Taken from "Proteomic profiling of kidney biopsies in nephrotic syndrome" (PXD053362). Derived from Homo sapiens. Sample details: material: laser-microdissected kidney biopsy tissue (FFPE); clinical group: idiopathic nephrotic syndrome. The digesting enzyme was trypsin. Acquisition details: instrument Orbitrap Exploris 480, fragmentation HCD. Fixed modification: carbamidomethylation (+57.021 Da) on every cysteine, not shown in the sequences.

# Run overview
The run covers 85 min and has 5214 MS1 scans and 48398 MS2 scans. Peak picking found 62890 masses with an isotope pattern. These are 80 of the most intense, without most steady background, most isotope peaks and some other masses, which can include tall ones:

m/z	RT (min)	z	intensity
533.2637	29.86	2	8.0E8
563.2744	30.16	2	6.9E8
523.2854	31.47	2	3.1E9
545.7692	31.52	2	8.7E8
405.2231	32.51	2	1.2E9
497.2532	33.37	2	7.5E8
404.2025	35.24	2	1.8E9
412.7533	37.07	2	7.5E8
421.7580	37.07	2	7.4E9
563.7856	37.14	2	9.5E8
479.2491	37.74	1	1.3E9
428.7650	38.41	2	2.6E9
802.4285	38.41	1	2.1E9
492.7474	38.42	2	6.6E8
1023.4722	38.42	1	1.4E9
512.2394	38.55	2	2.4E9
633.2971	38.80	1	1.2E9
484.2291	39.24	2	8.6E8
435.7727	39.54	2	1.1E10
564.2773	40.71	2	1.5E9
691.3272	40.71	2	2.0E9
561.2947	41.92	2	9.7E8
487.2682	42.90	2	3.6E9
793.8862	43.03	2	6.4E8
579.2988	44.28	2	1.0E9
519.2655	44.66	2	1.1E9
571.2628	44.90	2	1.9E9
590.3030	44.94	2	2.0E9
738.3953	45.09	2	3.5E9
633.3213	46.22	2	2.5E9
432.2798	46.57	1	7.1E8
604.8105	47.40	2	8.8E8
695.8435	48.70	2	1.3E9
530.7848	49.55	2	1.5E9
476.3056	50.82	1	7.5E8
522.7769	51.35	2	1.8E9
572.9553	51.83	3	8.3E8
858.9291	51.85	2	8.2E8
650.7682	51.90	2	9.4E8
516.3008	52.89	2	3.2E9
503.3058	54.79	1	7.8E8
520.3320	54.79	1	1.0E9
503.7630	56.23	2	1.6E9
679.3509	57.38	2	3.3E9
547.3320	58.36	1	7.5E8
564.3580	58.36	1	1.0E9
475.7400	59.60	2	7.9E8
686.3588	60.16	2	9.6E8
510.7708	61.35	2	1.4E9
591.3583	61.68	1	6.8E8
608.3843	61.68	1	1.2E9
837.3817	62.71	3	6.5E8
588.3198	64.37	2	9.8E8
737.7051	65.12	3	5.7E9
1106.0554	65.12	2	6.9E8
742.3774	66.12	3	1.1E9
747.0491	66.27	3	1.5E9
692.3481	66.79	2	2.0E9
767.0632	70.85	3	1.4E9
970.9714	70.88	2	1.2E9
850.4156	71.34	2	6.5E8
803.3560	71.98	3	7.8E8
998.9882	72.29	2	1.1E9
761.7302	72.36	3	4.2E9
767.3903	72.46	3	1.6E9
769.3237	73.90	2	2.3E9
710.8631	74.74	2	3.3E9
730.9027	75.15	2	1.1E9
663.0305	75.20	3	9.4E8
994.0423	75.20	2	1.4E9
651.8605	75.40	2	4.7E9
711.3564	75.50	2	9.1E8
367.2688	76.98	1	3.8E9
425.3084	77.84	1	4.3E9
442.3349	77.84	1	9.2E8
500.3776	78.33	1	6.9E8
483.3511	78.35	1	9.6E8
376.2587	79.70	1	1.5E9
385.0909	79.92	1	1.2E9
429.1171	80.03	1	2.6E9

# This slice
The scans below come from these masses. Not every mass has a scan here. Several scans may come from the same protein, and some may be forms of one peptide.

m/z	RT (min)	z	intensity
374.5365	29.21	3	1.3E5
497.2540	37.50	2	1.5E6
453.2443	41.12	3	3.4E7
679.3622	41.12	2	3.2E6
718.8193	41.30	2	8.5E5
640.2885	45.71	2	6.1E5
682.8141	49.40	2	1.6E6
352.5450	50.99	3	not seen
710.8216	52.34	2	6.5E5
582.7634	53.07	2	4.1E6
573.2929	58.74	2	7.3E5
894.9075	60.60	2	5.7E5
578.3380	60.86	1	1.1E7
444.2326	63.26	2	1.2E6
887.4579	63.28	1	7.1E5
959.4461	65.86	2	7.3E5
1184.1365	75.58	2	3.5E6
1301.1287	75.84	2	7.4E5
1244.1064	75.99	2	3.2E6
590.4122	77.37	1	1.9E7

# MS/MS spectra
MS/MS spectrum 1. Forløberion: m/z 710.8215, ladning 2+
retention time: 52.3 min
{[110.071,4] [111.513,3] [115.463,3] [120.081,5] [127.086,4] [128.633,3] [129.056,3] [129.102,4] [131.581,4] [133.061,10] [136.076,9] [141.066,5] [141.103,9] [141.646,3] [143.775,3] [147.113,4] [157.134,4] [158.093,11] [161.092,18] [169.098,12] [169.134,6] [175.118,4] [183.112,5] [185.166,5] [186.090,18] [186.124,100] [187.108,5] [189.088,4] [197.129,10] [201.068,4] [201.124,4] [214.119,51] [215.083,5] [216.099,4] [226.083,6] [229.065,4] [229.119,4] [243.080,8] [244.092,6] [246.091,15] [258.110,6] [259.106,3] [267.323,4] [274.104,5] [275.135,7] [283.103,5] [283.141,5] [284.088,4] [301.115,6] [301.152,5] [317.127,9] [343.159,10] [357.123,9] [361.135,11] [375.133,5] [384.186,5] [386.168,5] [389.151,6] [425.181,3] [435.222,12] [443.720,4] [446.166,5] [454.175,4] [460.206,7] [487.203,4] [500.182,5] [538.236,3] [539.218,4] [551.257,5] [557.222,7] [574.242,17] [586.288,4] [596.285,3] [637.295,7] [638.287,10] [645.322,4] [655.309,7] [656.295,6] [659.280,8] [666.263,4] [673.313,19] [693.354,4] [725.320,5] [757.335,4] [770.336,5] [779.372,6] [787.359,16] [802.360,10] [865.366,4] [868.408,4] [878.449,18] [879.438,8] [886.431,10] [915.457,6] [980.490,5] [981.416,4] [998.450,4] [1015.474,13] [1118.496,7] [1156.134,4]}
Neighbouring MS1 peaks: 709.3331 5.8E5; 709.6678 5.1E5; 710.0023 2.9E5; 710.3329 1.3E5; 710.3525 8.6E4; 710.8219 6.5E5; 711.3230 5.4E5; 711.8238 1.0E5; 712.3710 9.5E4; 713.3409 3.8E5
Likeliest peptide: NVSTGDVNVEMNAA - 99%
What each peak is: y2 (161.092), y3 (275.135), b2 (214.119), b3 (301.152), b6 (574.242), b7 (673.313), b8 (787.359), b9 (886.431), b10 (1015.474), y3-NH3 (258.110), y4-NH3 (389.151), b3-H2O (283.141), b4-H2O (384.186), b6-NH3 (557.222), b7-H2O (655.309), b7-NH3 (656.295), b8-NH3 (770.336), b9-H2O (868.408), b10-NH3 (998.450), a2 (186.124), a7 (645.322), TGD internal (274.104), MNA internal (317.127), NVE internal (343.159), EMN-H2O internal (357.123), STGD internal (361.135), EMN internal (375.133), GDVN internal (386.168)

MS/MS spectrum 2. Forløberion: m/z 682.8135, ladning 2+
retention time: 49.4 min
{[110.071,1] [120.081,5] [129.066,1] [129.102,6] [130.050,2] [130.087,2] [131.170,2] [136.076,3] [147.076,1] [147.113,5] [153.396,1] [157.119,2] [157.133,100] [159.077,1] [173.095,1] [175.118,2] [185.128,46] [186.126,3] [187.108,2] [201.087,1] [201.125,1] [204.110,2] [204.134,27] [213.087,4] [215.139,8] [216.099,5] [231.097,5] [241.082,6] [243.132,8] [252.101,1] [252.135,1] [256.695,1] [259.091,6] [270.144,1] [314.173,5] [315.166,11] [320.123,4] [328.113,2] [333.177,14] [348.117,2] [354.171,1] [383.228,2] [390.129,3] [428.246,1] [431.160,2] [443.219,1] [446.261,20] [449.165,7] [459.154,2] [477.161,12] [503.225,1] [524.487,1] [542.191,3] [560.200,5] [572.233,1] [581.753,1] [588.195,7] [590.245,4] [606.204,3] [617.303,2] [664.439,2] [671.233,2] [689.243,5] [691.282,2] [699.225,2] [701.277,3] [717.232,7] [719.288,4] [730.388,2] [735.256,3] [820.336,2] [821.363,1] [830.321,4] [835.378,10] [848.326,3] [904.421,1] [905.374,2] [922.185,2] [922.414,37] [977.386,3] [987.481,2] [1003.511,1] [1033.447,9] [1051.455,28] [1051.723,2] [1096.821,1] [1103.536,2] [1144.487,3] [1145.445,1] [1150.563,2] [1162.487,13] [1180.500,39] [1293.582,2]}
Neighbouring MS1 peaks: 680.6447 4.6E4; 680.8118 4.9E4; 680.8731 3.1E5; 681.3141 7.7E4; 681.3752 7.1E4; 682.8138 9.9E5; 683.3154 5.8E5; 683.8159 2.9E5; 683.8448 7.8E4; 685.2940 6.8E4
Likeliest peptide: ALEESN(-nh3)YELEGK - 70%
What each peak is: y1 (147.113), y2 (204.134), y3 (333.177), y4 (446.261), y7 (835.378), y8 (922.414), y9 (1051.455), y10 (1180.500), y11 (1293.582), b2 (185.128), b3 (314.173), y1-H2O (129.102), y1-NH3 (130.087), y2-NH3 (187.108), y3-H2O (315.166), y4-H2O (428.246), y9-H2O (1033.447), y10-H2O (1162.487), y10-H2O 2+ (581.753), a2 (157.133), LE-CO internal (215.139), EE-CO internal (231.097), EE-H2O internal (241.082), LE internal (243.132), EE internal (259.091), SN(-nh3)Y internal (348.117), N(-nh3)YE internal (390.129), ESN(-nh3)Y internal (477.161), imm. Y (136.076)

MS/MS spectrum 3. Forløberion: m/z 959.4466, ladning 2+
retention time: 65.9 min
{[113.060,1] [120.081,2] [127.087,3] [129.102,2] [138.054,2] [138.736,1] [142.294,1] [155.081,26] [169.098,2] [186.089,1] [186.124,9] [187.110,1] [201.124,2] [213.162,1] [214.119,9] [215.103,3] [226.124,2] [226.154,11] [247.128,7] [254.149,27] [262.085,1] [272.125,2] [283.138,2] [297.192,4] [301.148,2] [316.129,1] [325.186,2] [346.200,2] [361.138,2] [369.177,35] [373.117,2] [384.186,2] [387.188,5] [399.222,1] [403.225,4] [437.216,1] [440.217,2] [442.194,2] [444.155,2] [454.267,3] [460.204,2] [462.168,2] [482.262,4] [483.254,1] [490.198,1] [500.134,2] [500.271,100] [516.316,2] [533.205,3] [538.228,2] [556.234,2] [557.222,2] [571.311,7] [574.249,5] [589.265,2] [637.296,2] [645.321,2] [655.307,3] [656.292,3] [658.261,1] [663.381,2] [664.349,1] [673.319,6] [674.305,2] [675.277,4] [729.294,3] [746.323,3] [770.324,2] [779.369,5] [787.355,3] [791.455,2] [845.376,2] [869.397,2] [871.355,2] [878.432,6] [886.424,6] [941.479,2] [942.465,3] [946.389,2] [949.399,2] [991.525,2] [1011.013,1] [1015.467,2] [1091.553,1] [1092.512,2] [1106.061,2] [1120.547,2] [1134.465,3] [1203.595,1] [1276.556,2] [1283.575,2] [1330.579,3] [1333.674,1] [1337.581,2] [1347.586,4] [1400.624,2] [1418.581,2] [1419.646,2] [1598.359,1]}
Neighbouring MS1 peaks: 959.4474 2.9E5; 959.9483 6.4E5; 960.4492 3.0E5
Compared with scan 1, the neutral mass is about 497.25 Da heavier. The peaks in common include that scan's b2, b3, b6, b7, b8, b9 and b10.
Likeliest peptide: NVSTGDVNVEM(ox)NAAPGVDL - 99%
What each peak is: y2 (247.128), y3 (346.200), y4 (403.225), y5 (500.271), y6 (571.311), b2 (214.119), b3 (301.148), b6 (574.249), b7 (673.319), b8 (787.355), b9 (886.424), b10 (1015.467), b12 (1276.556), b13 (1347.586), y5-H2O (482.262), b3-H2O (283.138), b4-H2O (384.186), b5-NH3 (442.194), b6-H2O (556.234), b6-NH3 (557.222), b7-H2O (655.307), b7-NH3 (656.292), b8-NH3 (770.324), b9-NH3 (869.397), b13-NH3 (1330.579), b14-H2O (1400.624), a2 (186.124), a7 (645.321), PG-CO internal (127.087), PG internal (155.081), AP internal (169.098), NA internal (186.089), VS internal (187.110), DV internal (215.103), PGV internal (254.149), M(ox)N internal (262.085), GDV internal (272.125), APGV internal (325.186), STGD internal (361.138), PGVD internal (369.177), EM(ox)NA internal (462.168), NVEM(ox) internal (490.198)

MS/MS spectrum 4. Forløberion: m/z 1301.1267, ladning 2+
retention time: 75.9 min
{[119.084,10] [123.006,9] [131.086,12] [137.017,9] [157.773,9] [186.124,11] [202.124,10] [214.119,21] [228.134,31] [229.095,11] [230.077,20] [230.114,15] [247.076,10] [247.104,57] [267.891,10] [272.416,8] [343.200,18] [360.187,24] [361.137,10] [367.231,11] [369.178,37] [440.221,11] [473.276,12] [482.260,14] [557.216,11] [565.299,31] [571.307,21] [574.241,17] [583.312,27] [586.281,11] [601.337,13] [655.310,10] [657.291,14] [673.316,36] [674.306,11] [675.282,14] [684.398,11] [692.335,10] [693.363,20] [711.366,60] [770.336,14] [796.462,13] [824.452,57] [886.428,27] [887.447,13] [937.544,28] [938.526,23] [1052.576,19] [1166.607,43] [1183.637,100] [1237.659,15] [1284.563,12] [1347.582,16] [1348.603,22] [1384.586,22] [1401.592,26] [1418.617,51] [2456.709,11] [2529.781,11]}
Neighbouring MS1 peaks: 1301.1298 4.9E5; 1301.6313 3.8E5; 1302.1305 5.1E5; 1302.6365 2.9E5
Against scan 3, the neutral mass is about 683.36 Da heavier. The peaks in common include that scan's b2, b6, b7, b9 and b13. Shifted by that mass: that scan's y5 to 1183.637 (y11 here).
Likeliest peptide: NVSTGDVNVEM(ox)NAAPGVDLTQLLNN - 90%
What each peak is: y2 (247.104), y3 (360.187), y4 (473.276), y5 (601.337), y11 (1183.637), b2 (214.119), b6 (574.241), b7 (673.316), b9 (886.428), b13 (1347.582), b14 (1418.617), y2-H2O (229.095), y2-NH3 (230.077), y11-NH3 (1166.607), y12-NH3 (1237.659), b6-NH3 (557.216), b7-H2O (655.310), b8-NH3 (770.336), b14-NH3 (1401.592), a2 (186.124), LN internal (228.134), TQ internal (230.114), LTQ internal (343.200), STGD internal (361.137), PGVD internal (369.178), PGVDL internal (482.260), PGVDLT internal (583.312)

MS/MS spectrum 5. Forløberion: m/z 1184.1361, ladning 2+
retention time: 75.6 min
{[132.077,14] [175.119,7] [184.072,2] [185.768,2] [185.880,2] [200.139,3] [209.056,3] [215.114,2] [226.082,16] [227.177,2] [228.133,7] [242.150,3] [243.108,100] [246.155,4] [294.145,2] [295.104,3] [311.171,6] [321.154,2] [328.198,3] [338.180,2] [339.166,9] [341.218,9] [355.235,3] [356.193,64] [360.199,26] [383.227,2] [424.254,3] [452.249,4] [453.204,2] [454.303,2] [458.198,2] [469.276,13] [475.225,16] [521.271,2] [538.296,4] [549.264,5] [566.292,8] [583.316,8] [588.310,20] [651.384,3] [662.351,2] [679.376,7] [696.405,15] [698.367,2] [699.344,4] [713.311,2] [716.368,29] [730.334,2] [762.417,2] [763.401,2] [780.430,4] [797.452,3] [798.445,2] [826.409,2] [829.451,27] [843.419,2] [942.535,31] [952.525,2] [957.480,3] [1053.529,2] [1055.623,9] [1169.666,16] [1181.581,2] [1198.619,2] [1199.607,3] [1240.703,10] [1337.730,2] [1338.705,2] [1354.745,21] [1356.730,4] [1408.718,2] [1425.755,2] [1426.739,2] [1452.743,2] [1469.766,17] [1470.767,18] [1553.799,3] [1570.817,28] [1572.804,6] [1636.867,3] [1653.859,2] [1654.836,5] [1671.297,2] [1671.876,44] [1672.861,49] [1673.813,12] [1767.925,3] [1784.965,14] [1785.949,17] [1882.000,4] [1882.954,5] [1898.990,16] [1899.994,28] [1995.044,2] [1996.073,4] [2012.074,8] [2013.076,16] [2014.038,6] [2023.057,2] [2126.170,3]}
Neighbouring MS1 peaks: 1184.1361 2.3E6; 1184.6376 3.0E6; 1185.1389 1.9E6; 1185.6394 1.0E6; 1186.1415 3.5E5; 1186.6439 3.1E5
Likeliest peptide: NQILNLTTDNANILLQIDNAR - 99%
What each peak is: y1 (175.119), y2 (246.155), y3 (360.199), y4 (475.225), y5 (588.310), y6 (716.368), y7 (829.451), y8 (942.535), y9 (1055.623), y10 (1169.666), y11 (1240.703), y12 (1354.745), y13 (1469.766), y14 (1570.817), y15 (1671.876), y16 (1784.965), y17 (1898.990), y18 (2012.074), b2 (243.108), b3 (356.193), b4 (469.276), b5 (583.316), b6 (696.405), b7 (797.452), b11 (1198.619), y4-NH3 (458.198), y6-NH3 (699.344), y12-NH3 (1337.730), y13-NH3 (1452.743), y14-NH3 (1553.799), y15-H2O (1653.859), y15-NH3 (1654.836), y16-NH3 (1767.925), y18-NH3 (1995.044), b2-NH3 (226.082), b3-H2O (338.180), b3-NH3 (339.166), b4-NH3 (452.249), b5-NH3 (566.292), b6-NH3 (679.376), b7-NH3 (780.430), b11-NH3 (1181.581), b13-NH3 (1408.718), a2 (215.114), a3 (328.198), LN-CO internal (200.139), IL internal (227.177), LN internal (228.133), QI internal (242.150), ILN internal (341.218), QIL internal (355.235), ILNL internal (454.303), y13 isotope (1470.767), y17 isotope (1899.994), y18 isotope (2013.076)

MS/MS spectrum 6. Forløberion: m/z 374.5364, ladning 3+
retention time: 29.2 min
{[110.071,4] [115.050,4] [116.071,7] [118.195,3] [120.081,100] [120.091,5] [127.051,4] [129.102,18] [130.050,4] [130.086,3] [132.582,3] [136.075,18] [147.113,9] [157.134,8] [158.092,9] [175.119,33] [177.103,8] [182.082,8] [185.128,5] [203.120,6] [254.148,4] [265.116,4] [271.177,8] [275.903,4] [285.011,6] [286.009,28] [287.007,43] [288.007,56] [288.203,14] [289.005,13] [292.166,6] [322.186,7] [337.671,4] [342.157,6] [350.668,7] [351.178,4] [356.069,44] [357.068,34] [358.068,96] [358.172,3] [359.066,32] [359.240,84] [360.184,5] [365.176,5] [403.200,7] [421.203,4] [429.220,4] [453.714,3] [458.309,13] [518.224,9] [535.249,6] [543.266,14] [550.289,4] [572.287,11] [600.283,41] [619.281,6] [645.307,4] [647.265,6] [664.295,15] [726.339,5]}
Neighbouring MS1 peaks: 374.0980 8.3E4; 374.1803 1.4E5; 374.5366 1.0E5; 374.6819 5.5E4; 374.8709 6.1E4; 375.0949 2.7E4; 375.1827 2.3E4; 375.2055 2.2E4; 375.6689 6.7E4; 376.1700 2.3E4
Likeliest peptide: KYENEVALR - 99%
What each peak is: y1 (175.119), y2 (288.203), y3 (359.240), y4 (458.309), b2 (292.166), b3 (421.203), b4 (535.249), b5 (664.295), y1-NH3 (158.092), y2-NH3 (271.177), b3-H2O (403.200), b4-NH3 (518.224), b5-NH3 (647.265), imm. Y (136.075)

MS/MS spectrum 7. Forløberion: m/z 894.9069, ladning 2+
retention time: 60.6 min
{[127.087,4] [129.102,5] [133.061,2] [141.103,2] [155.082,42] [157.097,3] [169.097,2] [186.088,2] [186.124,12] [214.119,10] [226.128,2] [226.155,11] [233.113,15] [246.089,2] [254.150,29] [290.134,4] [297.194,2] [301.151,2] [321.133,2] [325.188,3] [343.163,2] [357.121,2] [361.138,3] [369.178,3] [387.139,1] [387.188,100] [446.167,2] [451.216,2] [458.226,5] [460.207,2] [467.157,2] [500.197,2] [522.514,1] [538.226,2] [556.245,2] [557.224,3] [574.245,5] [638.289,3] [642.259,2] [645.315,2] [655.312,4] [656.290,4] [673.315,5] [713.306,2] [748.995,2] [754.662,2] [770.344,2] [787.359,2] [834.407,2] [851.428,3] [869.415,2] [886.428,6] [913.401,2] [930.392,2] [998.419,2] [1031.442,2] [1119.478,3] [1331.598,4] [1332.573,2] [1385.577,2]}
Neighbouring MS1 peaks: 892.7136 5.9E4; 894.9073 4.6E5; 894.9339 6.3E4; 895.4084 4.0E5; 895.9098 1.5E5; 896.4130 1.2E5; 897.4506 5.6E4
Compared with scan 1, the neutral mass is about 368.17 Da heavier. The peaks in common include that scan's b2, b3, b6, b7, b8 and b9.
Likeliest peptide: NVSTGDVNVEMNAAPGVD - 99%
What each peak is: y2 (233.113), y3 (290.134), y4 (387.188), y5 (458.226), b2 (214.119), b3 (301.151), b6 (574.245), b7 (673.315), b8 (787.359), b9 (886.428), b13 (1331.598), y4-H2O (369.178), b6-NH3 (557.224), b7-H2O (655.312), b7-NH3 (656.290), a2 (186.124), PG-CO internal (127.087), GV-CO internal (129.102), AP-CO internal (141.103), PG internal (155.082), GV internal (157.097), AP internal (169.097), NA internal (186.088), MN internal (246.089), PGV internal (254.150), APGV internal (325.188), NVE internal (343.163), STGD internal (361.138)

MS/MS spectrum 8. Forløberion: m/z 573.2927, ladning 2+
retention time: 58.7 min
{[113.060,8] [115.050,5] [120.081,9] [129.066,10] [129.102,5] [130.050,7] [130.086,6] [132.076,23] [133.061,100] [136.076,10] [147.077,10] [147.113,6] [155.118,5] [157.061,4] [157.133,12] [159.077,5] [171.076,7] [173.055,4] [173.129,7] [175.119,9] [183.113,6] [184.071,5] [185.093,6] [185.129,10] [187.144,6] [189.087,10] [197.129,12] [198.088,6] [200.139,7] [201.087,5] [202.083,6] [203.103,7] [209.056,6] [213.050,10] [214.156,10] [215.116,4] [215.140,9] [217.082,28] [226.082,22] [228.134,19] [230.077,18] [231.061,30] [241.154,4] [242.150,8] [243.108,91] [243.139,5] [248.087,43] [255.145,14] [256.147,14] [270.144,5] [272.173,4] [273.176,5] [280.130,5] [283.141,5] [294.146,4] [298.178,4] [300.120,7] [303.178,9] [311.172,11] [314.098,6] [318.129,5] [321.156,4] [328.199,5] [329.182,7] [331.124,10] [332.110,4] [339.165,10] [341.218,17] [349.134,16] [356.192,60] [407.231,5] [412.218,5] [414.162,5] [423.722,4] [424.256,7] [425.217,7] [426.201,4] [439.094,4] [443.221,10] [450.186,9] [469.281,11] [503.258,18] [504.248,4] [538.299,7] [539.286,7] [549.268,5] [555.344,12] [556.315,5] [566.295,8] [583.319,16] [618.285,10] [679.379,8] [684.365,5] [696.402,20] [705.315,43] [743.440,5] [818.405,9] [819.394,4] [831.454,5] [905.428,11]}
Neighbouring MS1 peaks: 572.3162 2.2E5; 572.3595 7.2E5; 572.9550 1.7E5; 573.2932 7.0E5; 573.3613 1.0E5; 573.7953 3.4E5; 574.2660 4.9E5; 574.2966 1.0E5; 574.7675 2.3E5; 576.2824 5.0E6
Compared with scan 5, the neutral mass is about 1221.69 Da lighter. Recurring here: scan 5's b2, b3, b4, b5 and b6. Moved by the same mass: that scan's y12 to 133.061 (y1 here), y13 to 248.087 (y2 here), y14 to 349.134 (y3 here), y15 to 450.186 (y4 here).
Likeliest peptide: NQILNLTTDN - 99%
What each peak is: y1 (133.061), y2 (248.087), y3 (349.134), y4 (450.186), b2 (243.108), b3 (356.192), b4 (469.281), b5 (583.319), b6 (696.402), y1-H2O (115.050), y2-H2O (230.077), y2-NH3 (231.061), y3-H2O (331.124), y3-NH3 (332.110), b2-NH3 (226.082), b3-NH3 (339.165), b5-NH3 (566.295), b6-NH3 (679.379), a2 (215.116), a3 (328.199), TT-H2O internal (185.093), LT-CO internal (187.144), TD-CO internal (189.087), LT-H2O internal (197.129), LN-CO internal (200.139), TT internal (203.103), QI-CO internal (214.156), LT internal (215.140), TD internal (217.082), LN internal (228.134), QI internal (242.150), TTD-H2O internal (300.120), NLT-H2O internal (311.172), TTD internal (318.129), NLT internal (329.182), ILN internal (341.218)

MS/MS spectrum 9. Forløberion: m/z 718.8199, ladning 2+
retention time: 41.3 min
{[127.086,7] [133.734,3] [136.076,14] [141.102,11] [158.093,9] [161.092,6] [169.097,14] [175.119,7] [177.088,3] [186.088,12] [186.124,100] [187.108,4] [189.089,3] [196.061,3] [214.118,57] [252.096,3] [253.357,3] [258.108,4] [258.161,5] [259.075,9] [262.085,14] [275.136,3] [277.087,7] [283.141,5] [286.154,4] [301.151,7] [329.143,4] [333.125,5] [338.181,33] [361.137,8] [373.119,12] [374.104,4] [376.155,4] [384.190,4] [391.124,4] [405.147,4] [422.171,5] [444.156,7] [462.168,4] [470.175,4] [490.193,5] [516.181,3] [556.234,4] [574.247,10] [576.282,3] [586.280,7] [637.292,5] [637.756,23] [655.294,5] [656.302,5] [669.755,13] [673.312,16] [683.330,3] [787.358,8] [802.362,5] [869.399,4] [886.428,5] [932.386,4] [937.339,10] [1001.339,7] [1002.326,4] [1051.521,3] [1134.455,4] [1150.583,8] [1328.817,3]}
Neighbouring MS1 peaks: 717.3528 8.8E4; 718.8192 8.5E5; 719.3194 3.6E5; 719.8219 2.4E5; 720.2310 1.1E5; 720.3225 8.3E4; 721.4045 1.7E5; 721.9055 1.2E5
Compared with scan 1, the neutral mass is about 16.00 Da heavier. The peaks in common include scan 1's b2, b3, b6, b7, b8, b9, y2 and y3.
Likeliest peptide: NVSTGDVNVEM(ox)NAA - 99%
What each peak is: y2 (161.092), y3 (275.136), y4 (422.171), b2 (214.118), b3 (301.151), b6 (574.247), b7 (673.312), b8 (787.358), b9 (886.428), y3-NH3 (258.108), y4-NH3 (405.147), y6-CH4SO (586.280), b3-H2O (283.141), b4-H2O (384.190), b6-H2O (556.234), b9-NH3 (869.399), a2 (186.124), NA-CO internal (158.093), VS-H2O internal (169.097), NA internal (186.088), VS internal (187.108), EM(ox)-H2O internal (259.075), M(ox)N internal (262.085), EM(ox) internal (277.087), DVN internal (329.143), M(ox)NA internal (333.125), STGD internal (361.137), VEM(ox) internal (376.155), EM(ox)NA internal (462.168), NVEM(ox) internal (490.193)

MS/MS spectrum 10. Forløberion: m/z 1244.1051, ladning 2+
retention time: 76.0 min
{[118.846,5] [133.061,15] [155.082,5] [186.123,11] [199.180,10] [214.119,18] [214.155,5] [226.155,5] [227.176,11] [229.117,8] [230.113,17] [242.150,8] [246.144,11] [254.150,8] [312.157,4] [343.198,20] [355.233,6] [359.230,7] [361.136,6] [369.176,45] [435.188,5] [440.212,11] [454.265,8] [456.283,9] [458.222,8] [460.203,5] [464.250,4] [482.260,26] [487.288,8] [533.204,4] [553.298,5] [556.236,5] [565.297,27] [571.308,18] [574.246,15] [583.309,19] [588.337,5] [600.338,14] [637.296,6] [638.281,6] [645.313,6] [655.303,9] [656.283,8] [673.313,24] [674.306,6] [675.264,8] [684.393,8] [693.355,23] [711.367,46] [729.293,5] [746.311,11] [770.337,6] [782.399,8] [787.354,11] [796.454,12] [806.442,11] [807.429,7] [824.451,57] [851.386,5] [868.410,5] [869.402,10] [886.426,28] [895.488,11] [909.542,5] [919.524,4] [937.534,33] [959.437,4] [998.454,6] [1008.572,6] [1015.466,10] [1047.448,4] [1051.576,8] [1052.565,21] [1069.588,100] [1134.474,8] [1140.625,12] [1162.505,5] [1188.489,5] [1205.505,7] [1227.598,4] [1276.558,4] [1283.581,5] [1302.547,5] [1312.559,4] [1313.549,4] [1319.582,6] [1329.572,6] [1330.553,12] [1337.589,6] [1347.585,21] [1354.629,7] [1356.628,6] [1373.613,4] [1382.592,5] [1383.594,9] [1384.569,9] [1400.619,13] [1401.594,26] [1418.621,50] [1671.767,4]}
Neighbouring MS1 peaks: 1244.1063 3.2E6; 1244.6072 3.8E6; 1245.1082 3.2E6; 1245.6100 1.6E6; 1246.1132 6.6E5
Relative to scan 4, this peptide measures about 114.04 Da lighter. The peaks in common include scan 4's b2, b6, b7, b9, b13 and b14. Moved by the same mass: that scan's y2 to 133.061 (y1 here), y3 to 246.144 (y2 here), y4 to 359.230 (y3 here), y5 to 487.288 (y4 here), y11 to 1069.588 (y10 here).
Likeliest peptide: NVSTGDVNVEM(ox)NAAPGVDLTQLLN - 99%
What each peak is: y1 (133.061), y2 (246.144), y3 (359.230), y4 (487.288), y5 (588.337), y10 (1069.588), y11 (1140.625), b2 (214.119), b6 (574.246), b7 (673.313), b8 (787.354), b9 (886.426), b10 (1015.466), b11 (1162.505), b12 (1276.558), b13 (1347.585), b14 (1418.621), b17 (1671.767), y2-NH3 (229.117), y5-NH3 (571.308), y6-NH3 (684.393), y10-H2O (1051.576), y10-NH3 (1052.565), b6-H2O (556.236), b7-H2O (655.303), b7-NH3 (656.283), b8-NH3 (770.337), b9-H2O (868.410), b9-NH3 (869.402), b13-CH4SO (1283.581), b13-H2O (1329.572), b13-NH3 (1330.553), b14-CH4SO (1354.629), b14-H2O (1400.619), b14-NH3 (1401.594), a2 (186.123), a13 (1319.582), PG internal (155.082), LL-CO internal (199.180), QL-CO internal (214.155), LL internal (227.176), TQ internal (230.113), QL internal (242.150), PGV internal (254.150), LTQ internal (343.198), QLL internal (355.233), STGD internal (361.136), PGVD internal (369.176), LTQL internal (456.283), DLTQ internal (458.222), PGVDL internal (482.260), PGVDLT internal (583.309)

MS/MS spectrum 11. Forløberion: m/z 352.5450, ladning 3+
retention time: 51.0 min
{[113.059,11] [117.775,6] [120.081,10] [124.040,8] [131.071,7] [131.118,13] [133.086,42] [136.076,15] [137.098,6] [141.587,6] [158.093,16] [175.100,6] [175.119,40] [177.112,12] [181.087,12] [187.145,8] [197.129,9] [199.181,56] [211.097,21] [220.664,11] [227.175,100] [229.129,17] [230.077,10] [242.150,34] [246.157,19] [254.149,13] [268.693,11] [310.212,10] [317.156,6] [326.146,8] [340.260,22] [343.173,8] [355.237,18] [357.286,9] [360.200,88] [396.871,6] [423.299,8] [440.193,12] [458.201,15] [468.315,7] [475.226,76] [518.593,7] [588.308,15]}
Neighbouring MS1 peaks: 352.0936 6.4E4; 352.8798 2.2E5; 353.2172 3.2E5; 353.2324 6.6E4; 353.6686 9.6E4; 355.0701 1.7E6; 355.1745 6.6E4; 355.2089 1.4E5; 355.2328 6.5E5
Against scan 5, the neutral mass is about 1311.64 Da lighter. Shared peaks include scan 5's y1, y2, y3, y4 and y5.
Likeliest peptide: ILLQIDNAR - 80% / LLLQIDNAR - 15%
I/L variants: identical fragment masses.
What each peak is for the first candidate: y1 (175.119), y2 (246.157), y3 (360.200), y4 (475.226), y5 (588.308), b2 (227.175), b3 (340.260), b4 (468.315), y1-NH3 (158.093), y2-NH3 (229.129), y3-NH3 (343.173), y4-NH3 (458.201), a2 (199.181), DN internal (230.077), LQ internal (242.150), LLQ internal (355.237)

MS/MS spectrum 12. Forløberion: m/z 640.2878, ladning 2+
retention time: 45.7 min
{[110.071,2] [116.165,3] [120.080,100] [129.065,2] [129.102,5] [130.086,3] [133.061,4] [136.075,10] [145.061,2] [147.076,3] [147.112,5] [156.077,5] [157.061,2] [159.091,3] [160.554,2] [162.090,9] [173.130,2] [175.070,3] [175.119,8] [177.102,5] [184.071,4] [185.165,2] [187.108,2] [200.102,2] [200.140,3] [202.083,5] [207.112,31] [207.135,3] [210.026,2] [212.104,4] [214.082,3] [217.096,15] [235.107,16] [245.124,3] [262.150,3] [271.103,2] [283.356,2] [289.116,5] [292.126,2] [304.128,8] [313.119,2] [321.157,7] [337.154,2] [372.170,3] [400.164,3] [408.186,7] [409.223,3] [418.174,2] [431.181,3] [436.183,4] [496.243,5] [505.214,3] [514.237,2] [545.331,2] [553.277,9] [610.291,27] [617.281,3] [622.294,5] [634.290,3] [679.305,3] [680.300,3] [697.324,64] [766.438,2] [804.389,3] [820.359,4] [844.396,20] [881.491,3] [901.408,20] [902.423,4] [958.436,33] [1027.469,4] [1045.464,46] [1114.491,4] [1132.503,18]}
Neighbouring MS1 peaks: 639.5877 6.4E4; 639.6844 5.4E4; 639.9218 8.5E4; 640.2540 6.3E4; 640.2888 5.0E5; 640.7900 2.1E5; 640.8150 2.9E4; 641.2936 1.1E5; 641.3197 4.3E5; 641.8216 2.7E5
Likeliest peptide: FSSGGFSGGSFSR - 99%
What each peak is: y1 (175.119), y2 (262.150), y3 (409.223), y4 (496.243), y5 (553.277), y6 (610.291), y7 (697.324), y8 (844.396), y9 (901.408), y10 (958.436), y11 (1045.464), y12 (1132.503), b2 (235.107), b5 (436.183), y2-NH3 (245.124), y7-H2O (679.305), y7-NH3 (680.300), y11-H2O (1027.469), y11-H2O 2+ (514.237), y12-H2O (1114.491), b2-H2O (217.096), b3-H2O (304.128), b5-H2O (418.174), a2 (207.112), a5 (408.186), SG internal (145.061), SS-CO internal (147.076), SS-H2O internal (157.061), SS internal (175.070), SGG-H2O internal (184.071), SGG internal (202.083), SSGG internal (289.116), GFS internal (292.126), imm. F (120.080)

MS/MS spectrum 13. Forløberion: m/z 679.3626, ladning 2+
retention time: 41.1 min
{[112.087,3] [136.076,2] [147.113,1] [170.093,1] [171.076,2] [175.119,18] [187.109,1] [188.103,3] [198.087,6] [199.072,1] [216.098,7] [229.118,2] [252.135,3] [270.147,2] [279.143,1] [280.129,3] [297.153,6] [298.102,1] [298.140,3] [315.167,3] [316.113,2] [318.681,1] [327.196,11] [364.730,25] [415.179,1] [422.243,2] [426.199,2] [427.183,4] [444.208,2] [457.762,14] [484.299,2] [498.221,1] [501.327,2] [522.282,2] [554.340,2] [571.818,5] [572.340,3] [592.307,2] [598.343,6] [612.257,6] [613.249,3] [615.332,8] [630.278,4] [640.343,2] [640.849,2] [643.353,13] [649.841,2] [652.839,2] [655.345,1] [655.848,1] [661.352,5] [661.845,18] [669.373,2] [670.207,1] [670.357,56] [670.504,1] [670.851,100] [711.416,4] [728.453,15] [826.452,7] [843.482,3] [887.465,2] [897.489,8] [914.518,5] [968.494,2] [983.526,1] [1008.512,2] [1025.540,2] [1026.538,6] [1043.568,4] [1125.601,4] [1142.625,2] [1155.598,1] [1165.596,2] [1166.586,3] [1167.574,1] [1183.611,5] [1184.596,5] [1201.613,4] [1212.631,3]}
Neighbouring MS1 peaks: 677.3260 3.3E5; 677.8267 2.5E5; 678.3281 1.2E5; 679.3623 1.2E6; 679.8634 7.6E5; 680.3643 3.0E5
Likeliest peptide: QSVEADINGLRR - 99%
What each peak is: y1 (175.119), y4 (501.327), y6 (728.453), y6 2+ (364.730), y7 (843.482), y7 2+ (422.243), y8 (914.518), y8 2+ (457.762), y9 (1043.568), y9 2+ (522.282), y10 (1142.625), y10 2+ (571.818), y11 2+ (615.332), b2 (216.098), b3 (315.167), b4 (444.208), b6 (630.278), b11 (1183.611), b11 2+ (592.307), y4-NH3 (484.299), y5-NH3 (598.343), y7-NH3 (826.452), y8-NH3 (897.489), y9-H2O (1025.540), y9-NH3 (1026.538), y10-NH3 (1125.601), y11-NH3 (1212.631), b2-H2O (198.087), b2-NH3 (199.072), b3-H2O (297.153), b3-NH3 (298.140), b4-H2O (426.199), b4-NH3 (427.183), b5-NH3 (498.221), b6-H2O (612.257), b6-NH3 (613.249), b11-H2O (1165.596), b11-NH3 (1166.586), a2 (188.103), precursor-H2O 2+ (670.357), precursor-NH3 2+ (670.851), SV internal (187.109), VE internal (229.118), EAD-H2O internal (298.102), EAD internal (316.113), imm. R-NH3 (112.087)

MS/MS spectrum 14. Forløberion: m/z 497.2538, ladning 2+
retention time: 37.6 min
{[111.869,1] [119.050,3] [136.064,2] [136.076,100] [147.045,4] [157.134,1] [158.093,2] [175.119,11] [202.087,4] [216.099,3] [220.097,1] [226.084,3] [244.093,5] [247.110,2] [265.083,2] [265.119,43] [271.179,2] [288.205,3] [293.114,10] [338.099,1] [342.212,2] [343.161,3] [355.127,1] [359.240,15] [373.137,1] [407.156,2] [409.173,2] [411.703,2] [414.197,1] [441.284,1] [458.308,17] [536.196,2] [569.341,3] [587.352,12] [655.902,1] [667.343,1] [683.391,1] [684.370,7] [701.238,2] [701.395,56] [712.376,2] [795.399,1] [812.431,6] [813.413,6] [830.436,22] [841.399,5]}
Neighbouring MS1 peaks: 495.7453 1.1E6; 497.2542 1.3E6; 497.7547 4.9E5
Compared with scan 6, the neutral mass is about 128.09 Da lighter. Recurring here: that scan's y1, y2, y3 and y4. Moved by the same mass: scan 6's b3 to 293.114 (b2 here), b4 to 407.156 (b3 here), b5 to 536.196 (b4 here).
Likeliest peptide: YENEVALR - 99%
What each peak is: y1 (175.119), y2 (288.205), y3 (359.240), y4 (458.308), y5 (587.352), y6 (701.395), y7 (830.436), b2 (293.114), b3 (407.156), b4 (536.196), y1-NH3 (158.093), y2-NH3 (271.179), y3-NH3 (342.212), y4-NH3 (441.284), y5-H2O (569.341), y6-H2O (683.391), y6-NH3 (684.370), y7-H2O (812.431), y7-NH3 (813.413), a2 (265.119), EN-CO internal (216.099), EN-H2O internal (226.084), EN internal (244.093), NEV internal (343.161), ENE-H2O internal (355.127), ENE internal (373.137), NEVA internal (414.197), imm. Y (136.076)

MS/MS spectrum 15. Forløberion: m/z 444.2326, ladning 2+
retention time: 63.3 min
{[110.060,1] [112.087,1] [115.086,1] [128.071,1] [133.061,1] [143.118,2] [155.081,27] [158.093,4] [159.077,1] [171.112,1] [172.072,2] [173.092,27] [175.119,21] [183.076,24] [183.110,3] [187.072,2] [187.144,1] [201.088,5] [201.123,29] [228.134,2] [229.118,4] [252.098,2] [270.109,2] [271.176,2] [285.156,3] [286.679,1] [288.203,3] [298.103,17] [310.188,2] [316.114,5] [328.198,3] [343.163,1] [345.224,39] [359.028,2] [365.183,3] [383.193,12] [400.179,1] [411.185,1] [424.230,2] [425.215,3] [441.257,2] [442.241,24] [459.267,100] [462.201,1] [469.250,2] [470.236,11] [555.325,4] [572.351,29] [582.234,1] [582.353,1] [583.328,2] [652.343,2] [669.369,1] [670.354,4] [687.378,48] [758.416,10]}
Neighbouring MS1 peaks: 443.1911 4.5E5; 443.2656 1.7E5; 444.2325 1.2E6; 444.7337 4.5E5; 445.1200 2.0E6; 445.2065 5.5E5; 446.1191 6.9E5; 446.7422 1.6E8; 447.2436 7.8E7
Likeliest peptide: EADINGLR - 90% / EADLNGLR - 10%
I/L variants: identical fragment masses.
What each peak is for the first candidate: y1 (175.119), y2 (288.203), y3 (345.224), y4 (459.267), y5 (572.351), y5 2+ (286.679), y6 (687.378), y7 (758.416), b2 (201.088), b3 (316.114), y1-NH3 (158.093), y2-NH3 (271.176), y3-NH3 (328.198), y4-H2O (441.257), y4-NH3 (442.241), y5-NH3 (555.325), y6-H2O (669.369), y6-NH3 (670.354), b2-H2O (183.076), b3-H2O (298.103), b4-H2O (411.185), a2 (173.092), GL-CO internal (143.118), AD-CO internal (159.077), GL internal (171.112), NG internal (172.072), AD internal (187.072), DI-CO internal (201.123), IN internal (228.134), DI internal (229.118), ING internal (285.156), DIN internal (343.163), imm. R-NH3 (112.087)

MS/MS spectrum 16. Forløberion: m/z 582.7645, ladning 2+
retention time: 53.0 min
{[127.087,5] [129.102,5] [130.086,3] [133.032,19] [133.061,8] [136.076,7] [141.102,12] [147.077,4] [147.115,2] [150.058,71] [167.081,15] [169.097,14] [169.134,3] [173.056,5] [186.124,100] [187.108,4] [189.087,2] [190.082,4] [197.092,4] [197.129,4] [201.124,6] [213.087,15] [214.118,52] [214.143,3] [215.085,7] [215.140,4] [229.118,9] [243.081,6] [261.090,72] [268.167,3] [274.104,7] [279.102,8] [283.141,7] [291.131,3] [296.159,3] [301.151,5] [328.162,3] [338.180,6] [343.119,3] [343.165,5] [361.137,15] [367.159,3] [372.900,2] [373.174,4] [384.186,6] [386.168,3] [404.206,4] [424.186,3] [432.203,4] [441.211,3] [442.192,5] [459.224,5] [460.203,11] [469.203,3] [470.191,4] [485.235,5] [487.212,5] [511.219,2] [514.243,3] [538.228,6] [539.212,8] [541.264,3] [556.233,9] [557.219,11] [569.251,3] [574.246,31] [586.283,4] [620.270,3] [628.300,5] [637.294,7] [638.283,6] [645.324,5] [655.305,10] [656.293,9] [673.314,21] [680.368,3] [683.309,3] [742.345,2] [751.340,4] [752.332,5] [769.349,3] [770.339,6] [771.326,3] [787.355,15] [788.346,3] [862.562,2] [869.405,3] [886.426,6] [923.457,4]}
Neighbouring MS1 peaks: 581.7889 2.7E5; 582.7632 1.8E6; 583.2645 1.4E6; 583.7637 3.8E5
Against scan 1, this peptide measures about 256.11 Da lighter. Shared peaks include scan 1's b2, b3, b6, b7, b8 and b9.
Likeliest peptide: NVSTGDVNVEM - 99%
What each peak is: y1 (150.058), y2 (279.102), b2 (214.118), b3 (301.151), b5 (459.224), b6 (574.246), b7 (673.314), b8 (787.355), b9 (886.426), y2-H2O (261.090), b2-NH3 (197.092), b3-H2O (283.141), b4-H2O (384.186), b5-H2O (441.211), b5-NH3 (442.192), b6-H2O (556.233), b6-NH3 (557.219), b7-H2O (655.305), b7-NH3 (656.293), b8-H2O (769.349), b9-NH3 (869.405), a2 (186.124), a7 (645.324), VS-H2O internal (169.097), GD internal (173.056), VS internal (187.108), ST internal (189.087), VE-CO internal (201.124), VE internal (229.118), TGD internal (274.104), STGD internal (361.137), TGDV internal (373.174), GDVN internal (386.168)

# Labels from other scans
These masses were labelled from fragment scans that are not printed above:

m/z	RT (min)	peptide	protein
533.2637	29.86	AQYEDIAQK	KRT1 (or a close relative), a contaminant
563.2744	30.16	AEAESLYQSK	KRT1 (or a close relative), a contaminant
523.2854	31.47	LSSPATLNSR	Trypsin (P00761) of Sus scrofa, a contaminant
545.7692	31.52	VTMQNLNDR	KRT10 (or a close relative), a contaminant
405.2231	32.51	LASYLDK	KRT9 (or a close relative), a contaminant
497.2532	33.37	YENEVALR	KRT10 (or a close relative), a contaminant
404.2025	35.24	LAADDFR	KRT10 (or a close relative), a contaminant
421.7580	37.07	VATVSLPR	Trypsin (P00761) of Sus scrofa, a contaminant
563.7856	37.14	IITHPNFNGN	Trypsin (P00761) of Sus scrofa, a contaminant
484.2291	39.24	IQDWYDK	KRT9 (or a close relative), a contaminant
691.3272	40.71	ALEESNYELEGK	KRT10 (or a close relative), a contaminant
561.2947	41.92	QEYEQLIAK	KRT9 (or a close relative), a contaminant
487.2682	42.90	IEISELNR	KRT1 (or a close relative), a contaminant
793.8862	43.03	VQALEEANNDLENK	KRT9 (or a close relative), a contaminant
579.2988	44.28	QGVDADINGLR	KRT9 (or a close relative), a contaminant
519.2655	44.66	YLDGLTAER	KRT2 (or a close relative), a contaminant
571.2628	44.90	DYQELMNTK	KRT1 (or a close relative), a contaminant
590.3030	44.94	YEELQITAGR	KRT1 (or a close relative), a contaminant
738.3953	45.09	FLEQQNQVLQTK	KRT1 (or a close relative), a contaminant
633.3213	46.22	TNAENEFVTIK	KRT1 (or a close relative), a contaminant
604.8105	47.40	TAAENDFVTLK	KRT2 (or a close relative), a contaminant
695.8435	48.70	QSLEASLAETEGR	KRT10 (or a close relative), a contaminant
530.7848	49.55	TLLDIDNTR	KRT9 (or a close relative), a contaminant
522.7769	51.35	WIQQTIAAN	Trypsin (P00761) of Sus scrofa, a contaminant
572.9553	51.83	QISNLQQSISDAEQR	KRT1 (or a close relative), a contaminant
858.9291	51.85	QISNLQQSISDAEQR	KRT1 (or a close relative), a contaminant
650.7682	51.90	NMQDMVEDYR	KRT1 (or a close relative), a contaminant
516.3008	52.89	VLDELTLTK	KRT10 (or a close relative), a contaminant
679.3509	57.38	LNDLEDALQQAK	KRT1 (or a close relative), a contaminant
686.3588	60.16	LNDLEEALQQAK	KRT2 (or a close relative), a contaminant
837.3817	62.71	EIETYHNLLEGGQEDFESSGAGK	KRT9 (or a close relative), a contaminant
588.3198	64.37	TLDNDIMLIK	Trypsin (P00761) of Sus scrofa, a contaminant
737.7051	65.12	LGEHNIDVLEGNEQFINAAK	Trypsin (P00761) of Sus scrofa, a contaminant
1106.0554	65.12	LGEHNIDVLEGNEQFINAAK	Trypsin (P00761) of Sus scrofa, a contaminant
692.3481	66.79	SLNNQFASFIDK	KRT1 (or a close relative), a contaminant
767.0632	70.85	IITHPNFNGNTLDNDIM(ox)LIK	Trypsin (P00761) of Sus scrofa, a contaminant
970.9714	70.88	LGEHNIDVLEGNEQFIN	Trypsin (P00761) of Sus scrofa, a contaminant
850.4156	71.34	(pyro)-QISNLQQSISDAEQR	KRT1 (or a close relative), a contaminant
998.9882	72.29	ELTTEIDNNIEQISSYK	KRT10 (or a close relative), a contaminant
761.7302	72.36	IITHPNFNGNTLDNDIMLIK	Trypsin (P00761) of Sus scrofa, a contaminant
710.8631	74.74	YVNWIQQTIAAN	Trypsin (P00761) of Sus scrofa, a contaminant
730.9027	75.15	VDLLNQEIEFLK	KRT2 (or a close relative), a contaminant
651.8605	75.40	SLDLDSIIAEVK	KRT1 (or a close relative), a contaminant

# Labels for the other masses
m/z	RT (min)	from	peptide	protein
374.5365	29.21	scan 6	KYENEVALR	KRT10 (or a close relative), a contaminant
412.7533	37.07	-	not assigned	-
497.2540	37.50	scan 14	YENEVALR	KRT10 (or a close relative), a contaminant
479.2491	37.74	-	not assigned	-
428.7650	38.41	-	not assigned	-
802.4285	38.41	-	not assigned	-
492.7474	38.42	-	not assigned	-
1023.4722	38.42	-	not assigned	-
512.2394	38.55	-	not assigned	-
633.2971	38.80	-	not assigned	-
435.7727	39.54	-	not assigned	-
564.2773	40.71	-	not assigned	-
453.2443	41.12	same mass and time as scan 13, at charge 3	QSVEADINGLRR	KRT10 (or a close relative), a contaminant
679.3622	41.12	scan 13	QSVEADINGLRR	KRT10 (or a close relative), a contaminant
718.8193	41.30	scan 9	NVSTGDVNVEM(ox)NAA	KRT10 (or a close relative), a contaminant
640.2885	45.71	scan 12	FSSGGFSGGSFSR	KRT10 (or a close relative), a contaminant
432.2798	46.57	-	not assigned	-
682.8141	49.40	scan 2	ALEESN(-nh3)YELEGK (uncertain)	KRT10 (or a close relative), a contaminant, if the peptide is right
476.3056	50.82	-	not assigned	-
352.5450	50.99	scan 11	ILLQIDNAR (I or L uncertain)	KRT10 (or a close relative), a contaminant
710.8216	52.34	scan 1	NVSTGDVNVEMNAA	KRT10 (or a close relative), a contaminant
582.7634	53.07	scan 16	NVSTGDVNVEM	KRT10 (or a close relative), a contaminant
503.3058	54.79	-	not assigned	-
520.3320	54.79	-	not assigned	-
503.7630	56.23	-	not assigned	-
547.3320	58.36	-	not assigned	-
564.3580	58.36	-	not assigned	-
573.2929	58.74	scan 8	NQILNLTTDN	KRT10 (or a close relative), a contaminant
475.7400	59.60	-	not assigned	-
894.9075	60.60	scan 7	NVSTGDVNVEMNAAPGVD	KRT10 (or a close relative), a contaminant
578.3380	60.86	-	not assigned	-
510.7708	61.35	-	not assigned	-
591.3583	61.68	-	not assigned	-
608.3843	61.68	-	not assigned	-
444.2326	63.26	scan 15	EADINGLR	KRT10 (or a close relative), a contaminant
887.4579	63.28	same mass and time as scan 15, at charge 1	EADINGLR	KRT10 (or a close relative), a contaminant
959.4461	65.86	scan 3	NVSTGDVNVEM(ox)NAAPGVDL	KRT10 (or a close relative), a contaminant
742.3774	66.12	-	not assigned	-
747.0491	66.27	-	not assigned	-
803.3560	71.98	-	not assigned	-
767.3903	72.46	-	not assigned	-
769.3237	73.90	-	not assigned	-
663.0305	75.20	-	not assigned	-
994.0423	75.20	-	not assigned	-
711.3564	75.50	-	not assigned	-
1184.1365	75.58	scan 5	NQILNLTTDNANILLQIDNAR	KRT10 (or a close relative), a contaminant
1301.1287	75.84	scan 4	NVSTGDVNVEM(ox)NAAPGVDLTQLLNN	KRT10 (or a close relative), a contaminant
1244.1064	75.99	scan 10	NVSTGDVNVEM(ox)NAAPGVDLTQLLN	KRT10 (or a close relative), a contaminant
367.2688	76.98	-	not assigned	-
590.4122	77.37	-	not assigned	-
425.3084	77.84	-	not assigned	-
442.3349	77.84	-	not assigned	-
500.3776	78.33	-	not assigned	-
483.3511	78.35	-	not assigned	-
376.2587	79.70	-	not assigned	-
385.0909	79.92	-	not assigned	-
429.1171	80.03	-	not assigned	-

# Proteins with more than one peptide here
- Scans 1, 3, 4, 5, 6, 7, 8, 9, 10, 11, 12, 13, 14, 15 and 16: 14 peptides of Keratin, type I cytoskeletal 10 (KRT10, P13645), a common contaminant. These scans cover residues 47-59, 208-228, 237-257 and 296-320 of its 584 residues. 3 of the peptides could also come from a close relative. Scan 2 may belong here too.